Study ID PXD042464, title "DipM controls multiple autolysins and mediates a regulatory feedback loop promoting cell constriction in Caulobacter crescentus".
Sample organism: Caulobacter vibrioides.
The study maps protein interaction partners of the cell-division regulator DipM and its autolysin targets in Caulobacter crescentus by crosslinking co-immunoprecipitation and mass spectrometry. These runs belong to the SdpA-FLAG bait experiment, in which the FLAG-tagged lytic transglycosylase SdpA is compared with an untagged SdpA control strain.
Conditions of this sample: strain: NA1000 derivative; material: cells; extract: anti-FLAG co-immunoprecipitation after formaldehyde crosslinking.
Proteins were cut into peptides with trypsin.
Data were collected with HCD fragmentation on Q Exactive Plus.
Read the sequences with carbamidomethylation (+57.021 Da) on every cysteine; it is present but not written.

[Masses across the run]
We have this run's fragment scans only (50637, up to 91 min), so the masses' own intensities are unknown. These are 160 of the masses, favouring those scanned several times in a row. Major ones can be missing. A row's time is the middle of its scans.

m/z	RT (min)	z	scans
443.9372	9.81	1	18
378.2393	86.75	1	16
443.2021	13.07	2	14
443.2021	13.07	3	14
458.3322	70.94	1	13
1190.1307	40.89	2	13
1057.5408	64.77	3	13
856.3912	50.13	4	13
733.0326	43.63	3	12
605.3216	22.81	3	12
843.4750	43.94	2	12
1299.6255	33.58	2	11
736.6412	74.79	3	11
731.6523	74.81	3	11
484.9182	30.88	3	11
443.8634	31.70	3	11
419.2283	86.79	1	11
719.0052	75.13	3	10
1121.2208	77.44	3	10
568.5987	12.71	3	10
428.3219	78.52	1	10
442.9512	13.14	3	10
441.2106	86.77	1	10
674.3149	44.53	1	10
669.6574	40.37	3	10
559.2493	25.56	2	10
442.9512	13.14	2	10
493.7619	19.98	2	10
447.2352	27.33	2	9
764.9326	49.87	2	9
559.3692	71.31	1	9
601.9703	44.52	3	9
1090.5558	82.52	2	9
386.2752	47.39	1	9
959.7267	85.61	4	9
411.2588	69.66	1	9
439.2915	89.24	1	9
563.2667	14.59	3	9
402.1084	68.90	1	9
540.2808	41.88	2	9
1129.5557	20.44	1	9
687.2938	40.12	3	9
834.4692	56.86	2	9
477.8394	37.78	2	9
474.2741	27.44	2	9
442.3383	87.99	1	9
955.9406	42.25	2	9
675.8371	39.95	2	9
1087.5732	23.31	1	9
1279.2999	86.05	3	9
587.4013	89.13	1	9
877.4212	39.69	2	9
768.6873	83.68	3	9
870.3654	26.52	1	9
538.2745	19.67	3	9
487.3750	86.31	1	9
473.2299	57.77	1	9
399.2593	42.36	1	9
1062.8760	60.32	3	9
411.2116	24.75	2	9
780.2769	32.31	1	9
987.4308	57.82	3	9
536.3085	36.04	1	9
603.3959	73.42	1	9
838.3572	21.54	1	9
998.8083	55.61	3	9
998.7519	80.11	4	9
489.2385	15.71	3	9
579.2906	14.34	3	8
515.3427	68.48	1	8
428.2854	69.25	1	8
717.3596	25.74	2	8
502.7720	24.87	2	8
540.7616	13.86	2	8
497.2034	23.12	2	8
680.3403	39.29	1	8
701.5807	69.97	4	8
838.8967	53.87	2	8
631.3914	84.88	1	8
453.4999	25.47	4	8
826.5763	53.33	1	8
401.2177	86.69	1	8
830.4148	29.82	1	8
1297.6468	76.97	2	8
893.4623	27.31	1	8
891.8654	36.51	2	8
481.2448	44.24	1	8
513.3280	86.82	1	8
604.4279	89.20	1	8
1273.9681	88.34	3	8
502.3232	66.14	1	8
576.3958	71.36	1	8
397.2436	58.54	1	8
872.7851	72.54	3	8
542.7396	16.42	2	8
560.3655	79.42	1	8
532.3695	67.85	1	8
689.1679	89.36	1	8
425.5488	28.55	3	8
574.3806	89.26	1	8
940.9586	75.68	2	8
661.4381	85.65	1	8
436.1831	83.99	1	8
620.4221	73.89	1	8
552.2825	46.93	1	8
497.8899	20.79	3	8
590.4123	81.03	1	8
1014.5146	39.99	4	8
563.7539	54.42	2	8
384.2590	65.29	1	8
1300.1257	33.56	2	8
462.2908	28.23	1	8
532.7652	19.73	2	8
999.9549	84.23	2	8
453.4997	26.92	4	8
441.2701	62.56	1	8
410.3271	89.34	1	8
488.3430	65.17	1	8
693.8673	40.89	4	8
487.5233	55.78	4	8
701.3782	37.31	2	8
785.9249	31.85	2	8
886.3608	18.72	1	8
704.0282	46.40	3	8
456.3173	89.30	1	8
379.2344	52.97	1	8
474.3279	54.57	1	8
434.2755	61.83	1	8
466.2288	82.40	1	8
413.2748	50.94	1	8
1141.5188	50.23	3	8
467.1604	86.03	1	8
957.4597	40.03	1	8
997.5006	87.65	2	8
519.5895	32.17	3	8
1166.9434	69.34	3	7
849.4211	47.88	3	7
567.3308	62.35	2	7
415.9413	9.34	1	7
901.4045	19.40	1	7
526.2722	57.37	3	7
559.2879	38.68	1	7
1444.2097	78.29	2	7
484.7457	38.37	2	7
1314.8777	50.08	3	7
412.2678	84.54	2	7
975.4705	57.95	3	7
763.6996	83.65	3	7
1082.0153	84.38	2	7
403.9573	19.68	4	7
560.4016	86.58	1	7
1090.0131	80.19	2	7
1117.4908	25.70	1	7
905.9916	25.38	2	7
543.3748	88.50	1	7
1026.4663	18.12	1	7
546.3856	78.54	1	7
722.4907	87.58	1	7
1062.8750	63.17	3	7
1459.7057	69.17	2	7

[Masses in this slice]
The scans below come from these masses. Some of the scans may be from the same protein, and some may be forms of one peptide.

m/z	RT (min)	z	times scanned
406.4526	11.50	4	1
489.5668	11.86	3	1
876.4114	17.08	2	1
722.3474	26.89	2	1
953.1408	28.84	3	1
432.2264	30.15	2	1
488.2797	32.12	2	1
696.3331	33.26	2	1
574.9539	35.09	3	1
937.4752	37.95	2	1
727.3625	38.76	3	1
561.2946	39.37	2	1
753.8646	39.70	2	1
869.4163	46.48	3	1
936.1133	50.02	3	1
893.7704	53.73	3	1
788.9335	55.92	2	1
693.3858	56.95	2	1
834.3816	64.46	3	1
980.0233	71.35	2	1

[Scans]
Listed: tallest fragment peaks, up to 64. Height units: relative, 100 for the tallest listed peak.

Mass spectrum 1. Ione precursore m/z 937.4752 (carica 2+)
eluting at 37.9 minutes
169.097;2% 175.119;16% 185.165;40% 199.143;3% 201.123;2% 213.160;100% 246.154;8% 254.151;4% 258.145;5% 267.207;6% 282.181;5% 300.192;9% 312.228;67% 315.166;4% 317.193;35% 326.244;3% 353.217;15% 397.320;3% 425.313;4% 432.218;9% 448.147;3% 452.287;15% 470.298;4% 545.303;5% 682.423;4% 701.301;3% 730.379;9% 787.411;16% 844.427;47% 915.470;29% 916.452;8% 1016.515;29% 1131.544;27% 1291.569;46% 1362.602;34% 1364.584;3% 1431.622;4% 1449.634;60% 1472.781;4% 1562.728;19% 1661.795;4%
Proposed peptides:
#1 LVVLSACDTAGGGQLDAAR [very strong, 99%]
From: Tetratricopeptide repeat family protein (CCNA_00637, A0A0H3C7F7)
Peak identities:
| m/z | ion |
|---|---|
| 175.119 | y1 |
| 185.165 | a2 |
| 199.143 | int(VV) |
| 201.123 | int(LS) |
| 213.160 | b2 |
| 246.154 | y2 |
| 282.181 | int(VLS-18) |
| 300.192 | int(VLS) |
| 312.228 | b3 |
| 317.193 | y3 |
| 397.320 | a4 |
| 425.313 | b4 |
| 432.218 | y4 |
| 448.147 | int(ACDT) |
| 545.303 | y5 |
| 730.379 | y7 |
| 787.411 | y8 |
| 844.427 | y9 |
| 915.470 | y10 |
| 1016.515 | y11 |
| 1131.544 | y12 |
| 1291.569 | y13 |
| 1362.602 | y14 |
| 1431.622 | y15-18 |
| 1449.634 | y15 |
| 1562.728 | y16 |
| 1661.795 | y17 |

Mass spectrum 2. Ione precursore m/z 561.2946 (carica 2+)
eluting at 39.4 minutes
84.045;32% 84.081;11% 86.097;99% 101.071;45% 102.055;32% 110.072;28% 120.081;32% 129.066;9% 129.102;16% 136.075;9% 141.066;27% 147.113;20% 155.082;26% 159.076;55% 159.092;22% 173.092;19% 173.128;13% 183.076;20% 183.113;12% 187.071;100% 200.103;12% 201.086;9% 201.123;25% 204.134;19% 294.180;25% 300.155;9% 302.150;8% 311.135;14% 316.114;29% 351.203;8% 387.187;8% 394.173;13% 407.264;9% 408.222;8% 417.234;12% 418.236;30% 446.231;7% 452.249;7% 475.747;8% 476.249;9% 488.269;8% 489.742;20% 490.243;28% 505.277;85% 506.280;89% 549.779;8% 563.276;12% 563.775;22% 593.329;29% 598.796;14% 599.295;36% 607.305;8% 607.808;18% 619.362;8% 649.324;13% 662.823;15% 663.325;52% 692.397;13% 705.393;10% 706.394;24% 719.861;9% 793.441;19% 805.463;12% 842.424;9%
Proposed peptides:
#1 EAQTVADIFK [very strong, 99%]
From: Tetratricopeptide repeat family protein (CCNA_00637, A0A0H3C7F7)
Peak identities:
| m/z | ion |
|---|---|
| 84.045 | immonium E-18 |
| 84.081 | immonium K-17 |
| 86.097 | immonium L/I |
| 101.071 | immonium Q |
| 102.055 | a1 |
| 120.081 | immonium F |
| 129.102 | y1-18 |
| 147.113 | y1 |
| 173.092 | a2 |
| 183.076 | b2-18 |
| 201.086 | b2 |
| 294.180 | y2 |
| 300.155 | int(ADI) |
| 311.135 | b3-18 |
| 387.187 | int(TVAD) |
| 407.264 | y3 |
| 452.249 | y8-18(2+) |
| 593.329 | y5 |
| 692.397 | y6 |
| 793.441 | y7 |
Another precursor seems to contribute: GEEVSIPGFGK (2+), giving b2 187.071, y2 204.134, b3 316.114, y3 351.203, y4 408.222, y5 505.277, y7 705.393

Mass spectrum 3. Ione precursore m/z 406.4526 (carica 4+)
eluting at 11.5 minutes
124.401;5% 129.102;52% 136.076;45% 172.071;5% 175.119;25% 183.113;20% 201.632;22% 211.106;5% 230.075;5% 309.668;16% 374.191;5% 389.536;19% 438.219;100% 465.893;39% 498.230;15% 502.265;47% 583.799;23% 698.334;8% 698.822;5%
Proposed peptides:
#1 LNGGDYKGAESEARR [very strong, 99%]
From: Tetratricopeptide repeat family protein (CCNA_00637, A0A0H3C7F7)
Peak identities:
| m/z | ion |
|---|---|
| 136.076 | immonium Y |
| 172.071 | int(NG) |
| 175.119 | y1 |
| 201.632 | y3(2+) |
| 211.106 | b2-17 |
| 230.075 | int(GGD) |
| 309.668 | y5(2+) |
| 374.191 | y6(2+) |
| 389.536 | y10(3+) |
| 438.219 | y8(2+) |
| 465.893 | y13(3+) |
| 502.265 | y9(2+) |
| 583.799 | y10(2+) |
| 698.334 | y13(2+) |

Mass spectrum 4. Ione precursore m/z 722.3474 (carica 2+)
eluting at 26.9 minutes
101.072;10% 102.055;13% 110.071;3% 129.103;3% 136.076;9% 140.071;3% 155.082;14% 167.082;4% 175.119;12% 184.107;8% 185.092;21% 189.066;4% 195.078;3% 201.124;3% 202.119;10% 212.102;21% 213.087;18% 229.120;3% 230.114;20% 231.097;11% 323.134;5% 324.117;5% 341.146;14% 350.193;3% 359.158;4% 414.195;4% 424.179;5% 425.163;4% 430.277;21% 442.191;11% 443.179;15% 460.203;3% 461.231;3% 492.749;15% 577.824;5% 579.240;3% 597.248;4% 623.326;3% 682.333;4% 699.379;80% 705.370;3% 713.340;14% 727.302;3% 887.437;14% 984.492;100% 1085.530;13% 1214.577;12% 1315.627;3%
Proposed peptides:
#1 QTETPGMPGDIAAR [very strong, 99%]
From: Tetratricopeptide repeat family protein (CCNA_00637, A0A0H3C7F7)
Peak identities:
| m/z | ion |
|---|---|
| 101.072 | a1 |
| 102.055 | immonium E |
| 155.082 | int(PG) |
| 175.119 | y1 |
| 201.124 | int(DI-28) |
| 202.119 | a2 |
| 212.102 | b2-18 |
| 213.087 | b2-17 |
| 229.120 | int(DI) |
| 230.114 | b2 |
| 231.097 | int(TE) |
| 341.146 | b3-18 |
| 350.193 | y7(2+) |
| 359.158 | b3 |
| 430.277 | y4 |
| 442.191 | b4-18 |
| 443.179 | b4-17 |
| 460.203 | b4 |
| 492.749 | y10(2+) |
| 597.248 | b6-17 |
| 699.379 | y7 |
| 713.340 | parent-18(2+) |
| 727.302 | b7-18 |
| 887.437 | y9 |
| 984.492 | y10 |
| 1085.530 | y11 |
| 1214.577 | y12 |
| 1315.627 | y13 |

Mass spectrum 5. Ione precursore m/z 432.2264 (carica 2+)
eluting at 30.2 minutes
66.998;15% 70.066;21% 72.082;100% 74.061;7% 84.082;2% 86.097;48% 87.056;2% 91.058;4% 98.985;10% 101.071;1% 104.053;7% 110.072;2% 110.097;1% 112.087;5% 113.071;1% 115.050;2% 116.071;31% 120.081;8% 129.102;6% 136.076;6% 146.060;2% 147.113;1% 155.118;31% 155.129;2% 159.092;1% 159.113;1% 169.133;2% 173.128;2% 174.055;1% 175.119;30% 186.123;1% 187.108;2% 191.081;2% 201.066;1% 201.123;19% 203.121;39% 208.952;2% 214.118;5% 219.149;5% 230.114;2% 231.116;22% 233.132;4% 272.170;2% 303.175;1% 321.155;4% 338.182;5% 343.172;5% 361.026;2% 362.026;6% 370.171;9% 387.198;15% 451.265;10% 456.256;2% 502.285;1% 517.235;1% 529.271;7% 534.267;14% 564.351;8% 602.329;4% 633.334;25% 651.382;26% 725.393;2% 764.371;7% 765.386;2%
Proposed peptides:
#1 VMVFPDR [very strong, 99%]
From: Tetratricopeptide repeat family protein (CCNA_00637, A0A0H3C7F7)
Peak identities:
| m/z | ion |
|---|---|
| 70.066 | immonium P |
| 72.082 | immonium V |
| 104.053 | immonium M |
| 112.087 | immonium R-17 |
| 120.081 | immonium F |
| 175.119 | y1 |
| 203.121 | a2 |
| 231.116 | b2 |
| 370.171 | y3-17 |
| 387.198 | y3 |
| 517.235 | y4-17 |
| 534.267 | y4 |
| 633.334 | y5 |
| 764.371 | y6 |
Another precursor seems to contribute: GGVSLIYR (2+), giving b2 115.050, b3 214.118, y2 338.182, y3 451.265, y4 564.351, y5 651.382

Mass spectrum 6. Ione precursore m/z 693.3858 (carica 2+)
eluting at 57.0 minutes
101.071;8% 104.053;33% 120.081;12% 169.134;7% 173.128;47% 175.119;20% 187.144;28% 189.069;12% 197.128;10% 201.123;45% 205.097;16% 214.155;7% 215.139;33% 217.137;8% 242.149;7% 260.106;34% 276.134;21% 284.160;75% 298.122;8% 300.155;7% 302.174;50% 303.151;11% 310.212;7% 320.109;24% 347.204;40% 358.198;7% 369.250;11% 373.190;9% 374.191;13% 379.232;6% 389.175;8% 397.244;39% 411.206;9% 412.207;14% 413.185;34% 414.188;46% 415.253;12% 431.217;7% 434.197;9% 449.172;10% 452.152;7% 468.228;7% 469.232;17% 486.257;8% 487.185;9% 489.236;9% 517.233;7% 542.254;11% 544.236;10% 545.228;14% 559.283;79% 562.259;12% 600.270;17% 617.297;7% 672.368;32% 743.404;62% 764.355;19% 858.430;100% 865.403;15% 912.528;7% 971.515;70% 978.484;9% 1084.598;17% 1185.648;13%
Proposed peptides:
#1 SLTLLDALPDTAR [very strong, 99%]
From: Tetratricopeptide repeat family protein (CCNA_00637, A0A0H3C7F7)
Peak identities:
| m/z | ion |
|---|---|
| 173.128 | a2 |
| 175.119 | y1 |
| 187.144 | int(LT-28) |
| 197.128 | int(LT-18) |
| 201.123 | b2 |
| 215.139 | int(LT) |
| 284.160 | b3-18 |
| 300.155 | int(LDA) |
| 302.174 | b3 |
| 347.204 | y3 |
| 397.244 | b4-18 |
| 415.253 | b4 |
| 486.257 | y9(2+) |
| 542.254 | y5-17 |
| 559.283 | y5 |
| 672.368 | y6 |
| 743.404 | y7 |
| 858.430 | y8 |
| 971.515 | y9 |
| 1084.598 | y10 |
| 1185.648 | y11 |
Another precursor seems to contribute: FGAMLTPDDYVR (2+), giving b2 205.097, b3 276.134, y6 764.355, y7 865.403, y8 978.484

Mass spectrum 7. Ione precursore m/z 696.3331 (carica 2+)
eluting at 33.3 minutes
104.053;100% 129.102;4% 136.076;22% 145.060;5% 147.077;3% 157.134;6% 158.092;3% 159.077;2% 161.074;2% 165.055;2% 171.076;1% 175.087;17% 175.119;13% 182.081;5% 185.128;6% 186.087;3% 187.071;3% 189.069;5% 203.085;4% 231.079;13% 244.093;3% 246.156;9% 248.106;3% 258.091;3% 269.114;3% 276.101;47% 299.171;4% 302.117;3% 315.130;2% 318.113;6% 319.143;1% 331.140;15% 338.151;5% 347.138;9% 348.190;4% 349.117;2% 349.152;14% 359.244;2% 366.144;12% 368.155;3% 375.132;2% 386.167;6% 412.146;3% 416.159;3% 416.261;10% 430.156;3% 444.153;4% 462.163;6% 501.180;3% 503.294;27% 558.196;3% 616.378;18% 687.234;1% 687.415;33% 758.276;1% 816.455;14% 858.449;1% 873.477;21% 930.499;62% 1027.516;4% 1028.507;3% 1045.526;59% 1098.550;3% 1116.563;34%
Proposed peptides:
#1 SGMADGGEALSGLAR [very strong, 99%]
From: Tetratricopeptide repeat family protein (CCNA_00637, A0A0H3C7F7)
Peak identities:
| m/z | ion |
|---|---|
| 104.053 | immonium M |
| 145.060 | b2 |
| 157.134 | int(AL-28) |
| 158.092 | y1-17 |
| 159.077 | int(AD-28) |
| 161.074 | int(GM-28) |
| 175.119 | y1 |
| 185.128 | int(AL) |
| 187.071 | int(AD) |
| 189.069 | int(GM) |
| 203.085 | int(MA) |
| 244.093 | int(ADG) |
| 246.156 | y2 |
| 248.106 | a3 |
| 258.091 | b3-18 |
| 276.101 | b3 |
| 315.130 | int(GGEA) |
| 318.113 | int(MAD) |
| 319.143 | a4 |
| 347.138 | b4 |
| 359.244 | y3 |
| 375.132 | int(GMAD) |
| 416.261 | y4 |
| 444.153 | b5-18 |
| 462.163 | b5 |
| 501.180 | b6-18 |
| 503.294 | y5 |
| 558.196 | b7-18 |
| 616.378 | y6 |
| 687.234 | b8-18 |
| 687.415 | y7 |
| 758.276 | b9-18 |
| 816.455 | y8 |
| 873.477 | y9 |
| 930.499 | y10 |
| 1027.516 | y11-18 |
| 1028.507 | y11-17 |
| 1045.526 | y11 |
| 1098.550 | y12-18 |
| 1116.563 | y12 |

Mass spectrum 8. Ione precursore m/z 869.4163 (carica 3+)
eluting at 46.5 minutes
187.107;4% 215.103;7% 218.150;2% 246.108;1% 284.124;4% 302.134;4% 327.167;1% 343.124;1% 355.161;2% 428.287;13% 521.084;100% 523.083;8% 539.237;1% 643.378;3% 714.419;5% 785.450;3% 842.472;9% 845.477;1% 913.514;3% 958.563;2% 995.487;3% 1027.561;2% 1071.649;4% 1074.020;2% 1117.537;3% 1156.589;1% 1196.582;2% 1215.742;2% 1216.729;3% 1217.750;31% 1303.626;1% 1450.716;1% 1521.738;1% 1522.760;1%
Proposed peptides:
#1 VDSASSAAQMHAFFENAGAASQPLAK [very strong, 99%]
From: Tetratricopeptide repeat family protein (CCNA_00637, A0A0H3C7F7)
Peak identities:
| m/z | ion |
|---|---|
| 187.107 | a2 |
| 215.103 | b2 |
| 218.150 | y2 |
| 246.108 | int(SAS) |
| 284.124 | b3-18 |
| 302.134 | b3 |
| 355.161 | b4-18 |
| 428.287 | y4 |
| 643.378 | y6 |
| 714.419 | y7 |
| 785.450 | y8 |
| 842.472 | y9 |
| 913.514 | y10 |
| 1027.561 | y11 |
| 1074.020 | y21(2+) |
| 1117.537 | y22(2+) |
| 1156.589 | y12 |
| 1196.582 | y24(2+) |
| 1303.626 | parent(2+) |
| 1450.716 | y14 |

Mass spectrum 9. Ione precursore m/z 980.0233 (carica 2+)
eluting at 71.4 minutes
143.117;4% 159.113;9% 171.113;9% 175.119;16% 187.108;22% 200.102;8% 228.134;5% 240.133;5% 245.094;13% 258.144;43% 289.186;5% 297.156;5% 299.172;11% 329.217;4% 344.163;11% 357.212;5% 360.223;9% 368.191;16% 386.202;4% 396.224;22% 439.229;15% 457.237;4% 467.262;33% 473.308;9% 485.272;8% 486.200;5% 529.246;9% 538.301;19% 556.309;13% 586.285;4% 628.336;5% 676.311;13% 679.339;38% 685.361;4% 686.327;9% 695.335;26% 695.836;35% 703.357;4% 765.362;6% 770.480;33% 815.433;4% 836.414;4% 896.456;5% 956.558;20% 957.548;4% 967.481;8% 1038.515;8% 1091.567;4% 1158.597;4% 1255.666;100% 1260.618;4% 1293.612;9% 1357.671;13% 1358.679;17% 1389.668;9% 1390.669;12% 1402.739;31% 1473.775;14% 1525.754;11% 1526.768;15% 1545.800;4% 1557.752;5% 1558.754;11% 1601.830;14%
Proposed peptides:
#1 SVAVGAAFPSDWPSLLAAAK selected as M+1 [very strong, 99%]
From: Tetratricopeptide repeat family protein (CCNA_00637, A0A0H3C7F7)
Peak identities:
| m/z | ion |
|---|---|
| 143.117 | int(VA-28) |
| 159.113 | a2 |
| 171.113 | int(VA) |
| 187.108 | b2 |
| 200.102 | int(GAA) |
| 228.134 | int(AVG) |
| 240.133 | b3-18 |
| 258.144 | b3 |
| 289.186 | y3 |
| 299.172 | int(AVGA) |
| 329.217 | a4 |
| 357.212 | b4 |
| 360.223 | y4 |
| 396.224 | b5-18 |
| 467.262 | b6-18 |
| 473.308 | y5 |
| 485.272 | b6 |
| 486.200 | int(PSDW) |
| 538.301 | b7-18 |
| 556.309 | b7 |
| 628.336 | y12(2+) |
| 685.361 | b8-18 |
| 770.480 | y8 |
| 956.558 | y9 |
| 1255.666 | y12 |
| 1402.739 | y13 |
| 1473.775 | y14 |
| 1601.830 | y16 |

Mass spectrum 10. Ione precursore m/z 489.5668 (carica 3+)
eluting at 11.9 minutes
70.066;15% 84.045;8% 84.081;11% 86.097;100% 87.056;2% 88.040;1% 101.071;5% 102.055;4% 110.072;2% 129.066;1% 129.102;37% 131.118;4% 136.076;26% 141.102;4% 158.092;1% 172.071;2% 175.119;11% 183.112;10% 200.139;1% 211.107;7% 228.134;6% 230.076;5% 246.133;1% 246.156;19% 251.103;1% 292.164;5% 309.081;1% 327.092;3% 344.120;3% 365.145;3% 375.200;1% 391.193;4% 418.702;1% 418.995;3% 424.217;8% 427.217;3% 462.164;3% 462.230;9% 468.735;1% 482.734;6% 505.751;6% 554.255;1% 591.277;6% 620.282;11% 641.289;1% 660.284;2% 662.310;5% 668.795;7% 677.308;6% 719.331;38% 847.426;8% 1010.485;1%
Relative to scan 3, this peptide measures about 156.10 Da lighter. The peaks in common include that scan's y1. Shifted by that mass, divided by the ion's charge: scan 3's y9(2+) to 424.217 (y8(2+) here), y10(2+) to 505.751 (y9(2+) here), y13(2+) to 620.282 (y12(2+) here).
Proposed peptides:
#1 LNGGDYKGAESEAR [very strong, 99%]
From: Tetratricopeptide repeat family protein (CCNA_00637, A0A0H3C7F7)
Peak identities:
| m/z | ion |
|---|---|
| 84.045 | immonium E-18 |
| 84.081 | immonium K-17 |
| 86.097 | immonium L/I |
| 87.056 | immonium N |
| 88.040 | immonium D |
| 101.071 | int(GA-28) |
| 102.055 | immonium E |
| 129.066 | int(GA) |
| 136.076 | immonium Y |
| 158.092 | y1-17 |
| 172.071 | int(NG) |
| 175.119 | y1 |
| 200.139 | a2 |
| 211.107 | b2-17 |
| 228.134 | b2 |
| 230.076 | int(GGD) |
| 246.156 | y2 |
| 292.164 | int(YK) |
| 344.120 | int(NGGD) |
| 375.200 | y3 |
| 424.217 | y8(2+) |
| 462.230 | y4 |
| 505.751 | y9(2+) |
| 554.255 | y10-18(2+) |
| 591.277 | y5 |
| 620.282 | y12(2+) |
| 662.310 | y6 |
| 668.795 | y13-17(2+) |
| 677.308 | y13(2+) |
| 719.331 | y7 |
| 847.426 | y8 |
| 1010.485 | y9 |

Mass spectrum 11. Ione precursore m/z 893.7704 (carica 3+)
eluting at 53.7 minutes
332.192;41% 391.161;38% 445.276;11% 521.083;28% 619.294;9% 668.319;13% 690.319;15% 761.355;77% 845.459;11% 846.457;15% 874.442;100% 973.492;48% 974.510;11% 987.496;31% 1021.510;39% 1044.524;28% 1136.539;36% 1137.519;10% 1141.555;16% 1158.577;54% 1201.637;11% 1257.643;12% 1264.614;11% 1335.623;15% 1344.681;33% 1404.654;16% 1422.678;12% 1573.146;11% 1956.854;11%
Proposed peptides:
#1 RFDEAAAIFDQASVNAGNDELLNAK [very strong, 99%]
From: Tetratricopeptide repeat family protein (CCNA_00637, A0A0H3C7F7)
Peak identities:
| m/z | ion |
|---|---|
| 332.192 | y3 |
| 391.161 | int(FDQ) |
| 445.276 | y4 |
| 668.319 | b12(2+) |
| 690.319 | b6 |
| 761.355 | b7 |
| 874.442 | b8 |
| 973.492 | y9 |
| 1021.510 | b9 |
| 1044.524 | y10 |
| 1136.539 | b10 |
| 1141.555 | y11-17 |
| 1158.577 | y11 |
| 1257.643 | y12 |
| 1264.614 | b11 |
| 1335.623 | b12 |
| 1344.681 | y13 |
| 1404.654 | b13-18 |
| 1422.678 | b13 |

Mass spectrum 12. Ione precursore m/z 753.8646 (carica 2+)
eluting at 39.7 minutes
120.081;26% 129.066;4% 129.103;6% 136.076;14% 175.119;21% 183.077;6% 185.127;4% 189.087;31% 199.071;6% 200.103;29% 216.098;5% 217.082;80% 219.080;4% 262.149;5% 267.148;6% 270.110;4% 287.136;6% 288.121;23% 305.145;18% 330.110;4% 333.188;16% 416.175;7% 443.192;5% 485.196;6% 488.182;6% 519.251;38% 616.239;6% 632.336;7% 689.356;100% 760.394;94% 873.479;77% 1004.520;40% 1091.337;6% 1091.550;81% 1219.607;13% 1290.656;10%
Proposed peptides:
#1 SEAQSMLAGLGEASR [very strong, 99%]
From: Tetratricopeptide repeat family protein (CCNA_00637, A0A0H3C7F7)
Peak identities:
| m/z | ion |
|---|---|
| 129.066 | int(AG) |
| 175.119 | y1 |
| 185.127 | int(LA) |
| 189.087 | a2 |
| 199.071 | b2-18 |
| 200.103 | int(AQ) |
| 216.098 | int(QS) |
| 217.082 | b2 |
| 219.080 | int(SM) |
| 262.149 | y2 |
| 270.110 | b3-18 |
| 287.136 | int(AQS) |
| 288.121 | b3 |
| 333.188 | y3 |
| 416.175 | b4 |
| 485.196 | b5-18 |
| 519.251 | y5 |
| 616.239 | b6-18 |
| 632.336 | y6 |
| 689.356 | y7 |
| 760.394 | y8 |
| 873.479 | y9 |
| 1004.520 | y10 |
| 1091.550 | y11 |
| 1219.607 | y12 |
| 1290.656 | y13 |

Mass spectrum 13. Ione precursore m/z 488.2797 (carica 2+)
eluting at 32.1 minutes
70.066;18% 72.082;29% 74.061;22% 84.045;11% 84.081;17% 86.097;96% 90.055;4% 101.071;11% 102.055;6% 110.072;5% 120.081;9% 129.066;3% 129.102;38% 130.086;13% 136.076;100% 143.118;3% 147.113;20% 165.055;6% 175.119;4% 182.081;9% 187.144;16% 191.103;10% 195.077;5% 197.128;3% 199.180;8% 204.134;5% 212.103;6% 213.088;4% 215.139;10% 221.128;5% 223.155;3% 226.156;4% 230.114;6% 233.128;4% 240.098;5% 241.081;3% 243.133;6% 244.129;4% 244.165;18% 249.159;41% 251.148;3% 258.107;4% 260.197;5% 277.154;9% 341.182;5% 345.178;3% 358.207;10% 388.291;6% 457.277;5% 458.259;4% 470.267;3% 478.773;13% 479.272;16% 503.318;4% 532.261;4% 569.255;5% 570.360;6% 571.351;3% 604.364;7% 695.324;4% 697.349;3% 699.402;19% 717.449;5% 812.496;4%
Proposed peptides:
#1 YLELVNPK [very strong, 99%]
From: Tetratricopeptide repeat family protein (CCNA_00637, A0A0H3C7F7)
Peak identities:
| m/z | ion |
|---|---|
| 70.066 | immonium P |
| 72.082 | immonium V |
| 84.045 | immonium E-18 |
| 84.081 | immonium K-17 |
| 86.097 | immonium L/I |
| 102.055 | immonium E |
| 129.102 | y1-18 |
| 130.086 | y1-17 |
| 136.076 | immonium Y |
| 147.113 | y1 |
| 212.103 | int(NP) |
| 215.139 | int(LE-28) |
| 226.156 | y2-18 |
| 243.133 | int(LE) |
| 244.165 | y2 |
| 249.159 | a2 |
| 277.154 | b2 |
| 341.182 | y3-17 |
| 358.207 | y3 |
| 457.277 | y4 |
| 479.272 | parent-18(2+) |
| 570.360 | y5 |
| 699.402 | y6 |

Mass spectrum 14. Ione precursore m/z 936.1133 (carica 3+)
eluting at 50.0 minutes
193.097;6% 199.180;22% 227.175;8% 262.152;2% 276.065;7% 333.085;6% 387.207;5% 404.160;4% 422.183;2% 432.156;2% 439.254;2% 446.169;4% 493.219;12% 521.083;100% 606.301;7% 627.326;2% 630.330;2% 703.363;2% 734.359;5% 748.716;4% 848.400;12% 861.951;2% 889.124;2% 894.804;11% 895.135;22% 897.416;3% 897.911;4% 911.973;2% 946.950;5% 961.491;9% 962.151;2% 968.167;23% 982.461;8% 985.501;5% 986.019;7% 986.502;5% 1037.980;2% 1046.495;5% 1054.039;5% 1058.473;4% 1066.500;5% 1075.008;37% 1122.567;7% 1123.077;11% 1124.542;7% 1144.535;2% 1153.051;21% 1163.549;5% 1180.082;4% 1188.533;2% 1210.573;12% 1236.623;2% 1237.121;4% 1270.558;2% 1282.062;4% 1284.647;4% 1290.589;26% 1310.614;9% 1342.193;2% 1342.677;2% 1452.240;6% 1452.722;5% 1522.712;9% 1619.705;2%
Proposed peptides:
#1 LLCDGVGQAVRDPDFSDLNQIACSR [very strong, 99%]
From: Tetratricopeptide repeat family protein (CCNA_00637, A0A0H3C7F7)
Peak identities:
| m/z | ion |
|---|---|
| 199.180 | a2 |
| 227.175 | b2 |
| 262.152 | y2 |
| 276.065 | int(CD) |
| 333.085 | int(CDG) |
| 387.207 | b3 |
| 422.183 | y3 |
| 432.156 | int(CDGV) |
| 446.169 | int(LCDG) |
| 493.219 | y4 |
| 606.301 | y5 |
| 734.359 | y6 |
| 848.400 | y7 |
| 897.416 | y15(2+) |
| 897.911 | y15(2+) iso1 |
| 946.950 | y16(2+) |
| 961.491 | y8 |
| 982.461 | y17(2+) |
| 1037.980 | y18-17(2+) |
| 1046.495 | y18(2+) |
| 1066.500 | y19-17(2+) |
| 1075.008 | y19(2+) |
| 1124.542 | y20(2+) |
| 1144.535 | y21-17(2+) |
| 1153.051 | y21(2+) |
| 1163.549 | y10 |
| 1210.573 | y22(2+) |
| 1282.062 | y23-17(2+) |
| 1284.647 | b12 |
| 1290.589 | y23(2+) |
| 1310.614 | y11 |
| 1522.712 | y13 |
| 1619.705 | y14-18 |

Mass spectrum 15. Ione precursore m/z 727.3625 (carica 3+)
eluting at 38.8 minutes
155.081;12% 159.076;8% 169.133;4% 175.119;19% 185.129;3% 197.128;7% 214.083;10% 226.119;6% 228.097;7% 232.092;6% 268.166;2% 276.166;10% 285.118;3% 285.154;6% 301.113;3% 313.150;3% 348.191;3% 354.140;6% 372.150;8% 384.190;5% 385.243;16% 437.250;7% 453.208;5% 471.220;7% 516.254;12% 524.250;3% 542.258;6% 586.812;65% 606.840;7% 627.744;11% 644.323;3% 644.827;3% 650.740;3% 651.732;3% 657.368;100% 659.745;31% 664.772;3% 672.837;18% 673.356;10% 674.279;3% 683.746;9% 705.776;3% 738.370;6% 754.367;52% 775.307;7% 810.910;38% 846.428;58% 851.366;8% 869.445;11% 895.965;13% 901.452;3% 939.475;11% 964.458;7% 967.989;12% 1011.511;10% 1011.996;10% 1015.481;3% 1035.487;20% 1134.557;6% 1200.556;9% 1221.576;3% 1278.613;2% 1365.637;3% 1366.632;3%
Proposed peptides:
#1 ASSGSVAIYGDFRPDPGAVASR [very strong, 99%]
From: Tetratricopeptide repeat family protein (CCNA_00637, A0A0H3C7F7)
Peak identities:
| m/z | ion |
|---|---|
| 155.081 | int(PG) |
| 159.076 | b2 |
| 175.119 | y1 |
| 185.129 | int(AI) |
| 214.083 | int(SSG-18) |
| 226.119 | int(PGA) |
| 228.097 | b3-18 |
| 232.092 | int(SSG) |
| 285.118 | b4-18 |
| 348.191 | int(AIY) |
| 372.150 | b5-18 |
| 471.220 | b6-18 |
| 516.254 | int(DFRP) |
| 542.258 | b7-18 |
| 586.812 | y11(2+) |
| 644.323 | y12(2+) |
| 644.827 | y12(2+) iso1 |
| 657.368 | y7 |
| 672.837 | y13(2+) |
| 673.356 | b8 |
| 754.367 | y14(2+) |
| 810.910 | y15(2+) |
| 846.428 | y16(2+) |
| 869.445 | y9 |
| 895.965 | y17(2+) |
| 939.475 | y18(2+) |
| 967.989 | y19(2+) |
| 1011.511 | y20(2+) |

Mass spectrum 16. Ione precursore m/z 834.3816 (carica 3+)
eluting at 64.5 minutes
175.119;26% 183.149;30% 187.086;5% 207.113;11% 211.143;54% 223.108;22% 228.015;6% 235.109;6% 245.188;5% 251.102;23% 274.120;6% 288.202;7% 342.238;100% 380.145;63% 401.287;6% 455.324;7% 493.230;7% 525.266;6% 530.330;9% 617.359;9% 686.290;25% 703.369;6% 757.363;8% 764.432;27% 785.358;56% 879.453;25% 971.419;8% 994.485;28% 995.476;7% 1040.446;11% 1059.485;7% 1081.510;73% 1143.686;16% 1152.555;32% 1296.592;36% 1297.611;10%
Proposed peptides:
#1 AYEHNAVWSFGSASDDFSELLR [very strong, 99%]
From: Tetratricopeptide repeat family protein (CCNA_00637, A0A0H3C7F7)
Peak identities:
| m/z | ion |
|---|---|
| 175.119 | y1 |
| 207.113 | a2 |
| 235.109 | b2 |
| 274.120 | int(WS) |
| 288.202 | y2 |
| 401.287 | y3 |
| 530.330 | y4 |
| 617.359 | y5 |
| 686.290 | b6 |
| 757.363 | a7 |
| 764.432 | y6 |
| 785.358 | b7 |
| 879.453 | y7 |
| 994.485 | y8 |
| 1040.446 | b9-18 |
| 1081.510 | y9 |
| 1152.555 | y10 |
| 1296.592 | y12 |

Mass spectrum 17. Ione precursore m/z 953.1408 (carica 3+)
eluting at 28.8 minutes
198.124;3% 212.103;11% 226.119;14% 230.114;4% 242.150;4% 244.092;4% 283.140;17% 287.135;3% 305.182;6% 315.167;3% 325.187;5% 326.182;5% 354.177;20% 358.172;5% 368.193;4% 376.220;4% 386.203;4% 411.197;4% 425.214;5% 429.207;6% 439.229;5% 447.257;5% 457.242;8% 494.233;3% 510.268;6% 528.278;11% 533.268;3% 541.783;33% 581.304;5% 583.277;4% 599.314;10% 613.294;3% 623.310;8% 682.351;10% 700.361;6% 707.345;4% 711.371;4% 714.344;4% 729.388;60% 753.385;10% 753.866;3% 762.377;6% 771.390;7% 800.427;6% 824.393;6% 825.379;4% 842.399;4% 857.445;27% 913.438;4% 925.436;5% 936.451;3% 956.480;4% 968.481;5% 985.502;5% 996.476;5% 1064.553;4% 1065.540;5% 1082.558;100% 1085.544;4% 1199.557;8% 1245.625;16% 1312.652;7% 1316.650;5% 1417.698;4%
Proposed peptides:
#1 AVGSAAAATAGQDQIQTAYPQGAPGQAASAK [very strong, 99%]
From: Tetratricopeptide repeat family protein (CCNA_00637, A0A0H3C7F7)
Peak identities:
| m/z | ion |
|---|---|
| 198.124 | int(PQ-28) |
| 212.103 | int(QT-18) |
| 226.119 | int(PQ) |
| 230.114 | int(QT) |
| 242.150 | int(QI) |
| 244.092 | int(QD) |
| 283.140 | int(PQG) |
| 287.135 | int(GSAA) |
| 305.182 | y3 |
| 315.167 | b4 |
| 354.177 | int(PQGA) |
| 358.172 | int(TAGQ) |
| 368.193 | b5-18 |
| 376.220 | y4 |
| 386.203 | b5 |
| 425.214 | int(PGQAA) |
| 439.229 | b6-18 |
| 447.257 | y5 |
| 457.242 | b6 |
| 510.268 | b7-18 |
| 528.278 | b7 |
| 533.268 | y12-17(2+) |
| 541.783 | y12(2+) |
| 581.304 | b8-18 |
| 599.314 | b8 |
| 623.310 | y13(2+) |
| 682.351 | b9-18 |
| 700.361 | b9 |
| 711.371 | y8-18 |
| 729.388 | y8 |
| 753.385 | b10-18 |
| 771.390 | b10 |
| 800.427 | y9 |
| 857.445 | y10 |
| 956.480 | b12 |
| 968.481 | y11-17 |
| 985.502 | y11 |
| 1064.553 | y12-18 |
| 1065.540 | y12-17 |
| 1082.558 | y12 |
| 1199.557 | b14 |
| 1245.625 | y13 |
| 1312.652 | b15 |
| 1316.650 | y14 |
| 1417.698 | y15 |

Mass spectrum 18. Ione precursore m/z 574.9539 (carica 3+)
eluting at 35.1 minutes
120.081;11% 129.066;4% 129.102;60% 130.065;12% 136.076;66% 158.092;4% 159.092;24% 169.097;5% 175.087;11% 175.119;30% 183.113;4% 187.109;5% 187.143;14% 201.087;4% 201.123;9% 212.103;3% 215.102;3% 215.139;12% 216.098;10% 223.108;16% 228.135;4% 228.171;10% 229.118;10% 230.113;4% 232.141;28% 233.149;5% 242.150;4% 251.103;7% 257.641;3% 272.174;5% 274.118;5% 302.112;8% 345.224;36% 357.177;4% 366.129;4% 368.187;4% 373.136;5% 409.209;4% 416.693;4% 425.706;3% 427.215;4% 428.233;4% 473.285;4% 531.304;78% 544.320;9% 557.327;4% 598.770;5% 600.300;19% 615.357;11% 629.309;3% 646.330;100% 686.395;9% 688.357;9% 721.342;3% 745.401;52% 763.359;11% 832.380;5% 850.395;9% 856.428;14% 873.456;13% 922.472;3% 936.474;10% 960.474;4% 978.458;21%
Proposed peptides:
#1 VKAEGDYSQVDWLGR [very strong, 98%]
From: Tetratricopeptide repeat family protein (CCNA_00637, A0A0H3C7F7)
Peak identities:
| m/z | ion |
|---|---|
| 136.076 | immonium Y |
| 158.092 | y1-17 |
| 159.092 | immonium W |
| 175.119 | y1 |
| 187.109 | int(VD-28) |
| 201.087 | int(AE) |
| 215.102 | int(VD) |
| 216.098 | int(SQ) |
| 228.135 | int(QV) |
| 228.171 | b2 |
| 232.141 | y2 |
| 257.641 | y4-17(2+) |
| 274.118 | int(DW-28) |
| 302.112 | int(DW) |
| 345.224 | y3 |
| 373.136 | int(AEGD) |
| 416.693 | b8-18(2+) |
| 425.706 | b8(2+) |
| 428.233 | y7-18(2+) |
| 531.304 | y4 |
| 600.300 | b6 |
| 629.309 | y5-17 |
| 646.330 | y5 |
| 745.401 | y6 |
| 763.359 | b7 |
| 832.380 | b8-18 |
| 850.395 | b8 |
| 856.428 | y7-17 |
| 873.456 | y7 |
| 978.458 | b9 |
Another precursor seems to contribute: SYDMVEDAQAAAVQAR (3+), giving b2 251.103, b3 366.129, y4 473.285, y5 544.320, y6 615.357, y7 686.395

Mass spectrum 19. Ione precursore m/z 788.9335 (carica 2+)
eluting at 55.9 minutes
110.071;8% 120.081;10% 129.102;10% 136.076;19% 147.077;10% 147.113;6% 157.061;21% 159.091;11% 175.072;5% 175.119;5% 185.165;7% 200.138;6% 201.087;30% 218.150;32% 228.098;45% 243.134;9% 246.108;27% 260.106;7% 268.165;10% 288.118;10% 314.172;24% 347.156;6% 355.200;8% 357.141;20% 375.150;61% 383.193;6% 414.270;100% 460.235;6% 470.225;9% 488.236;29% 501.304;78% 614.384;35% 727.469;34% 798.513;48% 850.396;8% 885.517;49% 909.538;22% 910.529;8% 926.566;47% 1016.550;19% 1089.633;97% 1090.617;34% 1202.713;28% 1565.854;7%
Proposed peptides:
#1 SSAELYQALLSPVAK [very strong, 99%]
From: Tetratricopeptide repeat family protein (CCNA_00637, A0A0H3C7F7)
Peak identities:
| m/z | ion |
|---|---|
| 129.102 | y1-18 |
| 136.076 | immonium Y |
| 147.077 | a2 |
| 147.113 | y1 |
| 157.061 | b2-18 |
| 175.072 | b2 |
| 200.138 | y2-18 |
| 201.087 | int(AE) |
| 218.150 | y2 |
| 228.098 | b3-18 |
| 243.134 | int(EL) |
| 246.108 | b3 |
| 268.165 | int(PVA) |
| 288.118 | int(SAE) |
| 314.172 | int(AEL) |
| 347.156 | a4 |
| 355.200 | int(SPVA) |
| 357.141 | b4-18 |
| 375.150 | b4 |
| 414.270 | y4 |
| 470.225 | b5-18 |
| 488.236 | b5 |
| 501.304 | y5 |
| 614.384 | y6 |
| 727.469 | y7 |
| 798.513 | y8 |
| 850.396 | b8 |
| 909.538 | y9-17 |
| 926.566 | y9 |
| 1089.633 | y10 |
| 1202.713 | y11 |

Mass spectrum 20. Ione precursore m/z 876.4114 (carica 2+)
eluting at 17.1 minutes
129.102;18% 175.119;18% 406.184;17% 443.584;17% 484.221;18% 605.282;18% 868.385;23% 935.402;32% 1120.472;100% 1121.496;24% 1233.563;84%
Proposed peptides:
#1 KDFQLGQNSEAQACR [strong, 90%]
From: Tetratricopeptide repeat family protein (CCNA_00637, A0A0H3C7F7)
Peak identities:
| m/z | ion |
|---|---|
| 175.119 | y1 |
| 406.184 | y3 |
| 605.282 | y5 |
| 935.402 | y8 |
| 1120.472 | y10 |
| 1233.563 | y11 |

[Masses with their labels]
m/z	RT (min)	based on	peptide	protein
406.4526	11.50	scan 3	LNGGDYKGAESEARR	Tetratricopeptide repeat family protein (A0A0H3C7F7)
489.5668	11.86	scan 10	LNGGDYKGAESEAR	Tetratricopeptide repeat family protein (A0A0H3C7F7)
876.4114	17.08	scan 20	KDFQLGQNSEAQACR	Tetratricopeptide repeat family protein (A0A0H3C7F7)
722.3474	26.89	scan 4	QTETPGMPGDIAAR	Tetratricopeptide repeat family protein (A0A0H3C7F7)
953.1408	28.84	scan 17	AVGSAAAATAGQDQIQTAYPQGAPGQAASAK	Tetratricopeptide repeat family protein (A0A0H3C7F7)
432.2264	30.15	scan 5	VMVFPDR	Tetratricopeptide repeat family protein (A0A0H3C7F7)
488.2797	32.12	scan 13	YLELVNPK	Tetratricopeptide repeat family protein (A0A0H3C7F7)
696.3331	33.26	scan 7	SGMADGGEALSGLAR	Tetratricopeptide repeat family protein (A0A0H3C7F7)
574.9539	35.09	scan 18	VKAEGDYSQVDWLGR	Tetratricopeptide repeat family protein (A0A0H3C7F7)
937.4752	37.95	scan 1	LVVLSACDTAGGGQLDAAR	Tetratricopeptide repeat family protein (A0A0H3C7F7)
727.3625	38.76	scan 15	ASSGSVAIYGDFRPDPGAVASR	Tetratricopeptide repeat family protein (A0A0H3C7F7)
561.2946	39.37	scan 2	EAQTVADIFK	Tetratricopeptide repeat family protein (A0A0H3C7F7)
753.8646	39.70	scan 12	SEAQSMLAGLGEASR	Tetratricopeptide repeat family protein (A0A0H3C7F7)
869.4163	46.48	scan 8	VDSASSAAQMHAFFENAGAASQPLAK	Tetratricopeptide repeat family protein (A0A0H3C7F7)
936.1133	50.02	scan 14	LLCDGVGQAVRDPDFSDLNQIACSR	Tetratricopeptide repeat family protein (A0A0H3C7F7)
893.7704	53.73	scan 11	RFDEAAAIFDQASVNAGNDELLNAK	Tetratricopeptide repeat family protein (A0A0H3C7F7)
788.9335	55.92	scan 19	SSAELYQALLSPVAK	Tetratricopeptide repeat family protein (A0A0H3C7F7)
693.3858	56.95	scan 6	SLTLLDALPDTAR	Tetratricopeptide repeat family protein (A0A0H3C7F7)
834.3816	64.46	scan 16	AYEHNAVWSFGSASDDFSELLR	Tetratricopeptide repeat family protein (A0A0H3C7F7)
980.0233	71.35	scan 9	SVAVGAAFPSDWPSLLAAAK selected as M+1	Tetratricopeptide repeat family protein (A0A0H3C7F7)

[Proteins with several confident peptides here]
- Scans 1, 2, 3, 4, 5, 6, 7, 8, 9, 10, 11, 12, 13, 14, 15, 16, 17, 18, 19 and 20: 20 peptides of Tetratricopeptide repeat family protein (CCNA_00637, A0A0H3C7F7). These scans cover residues 45-59, 87-93, 102-126, 143-162, 172-202, 210-231, 260-284, 329-343, 404-418, 467-480, 591-598, 671-685, 722-736, 760-781, 799-821, 894-927 and 944-969 of its 1004 residues.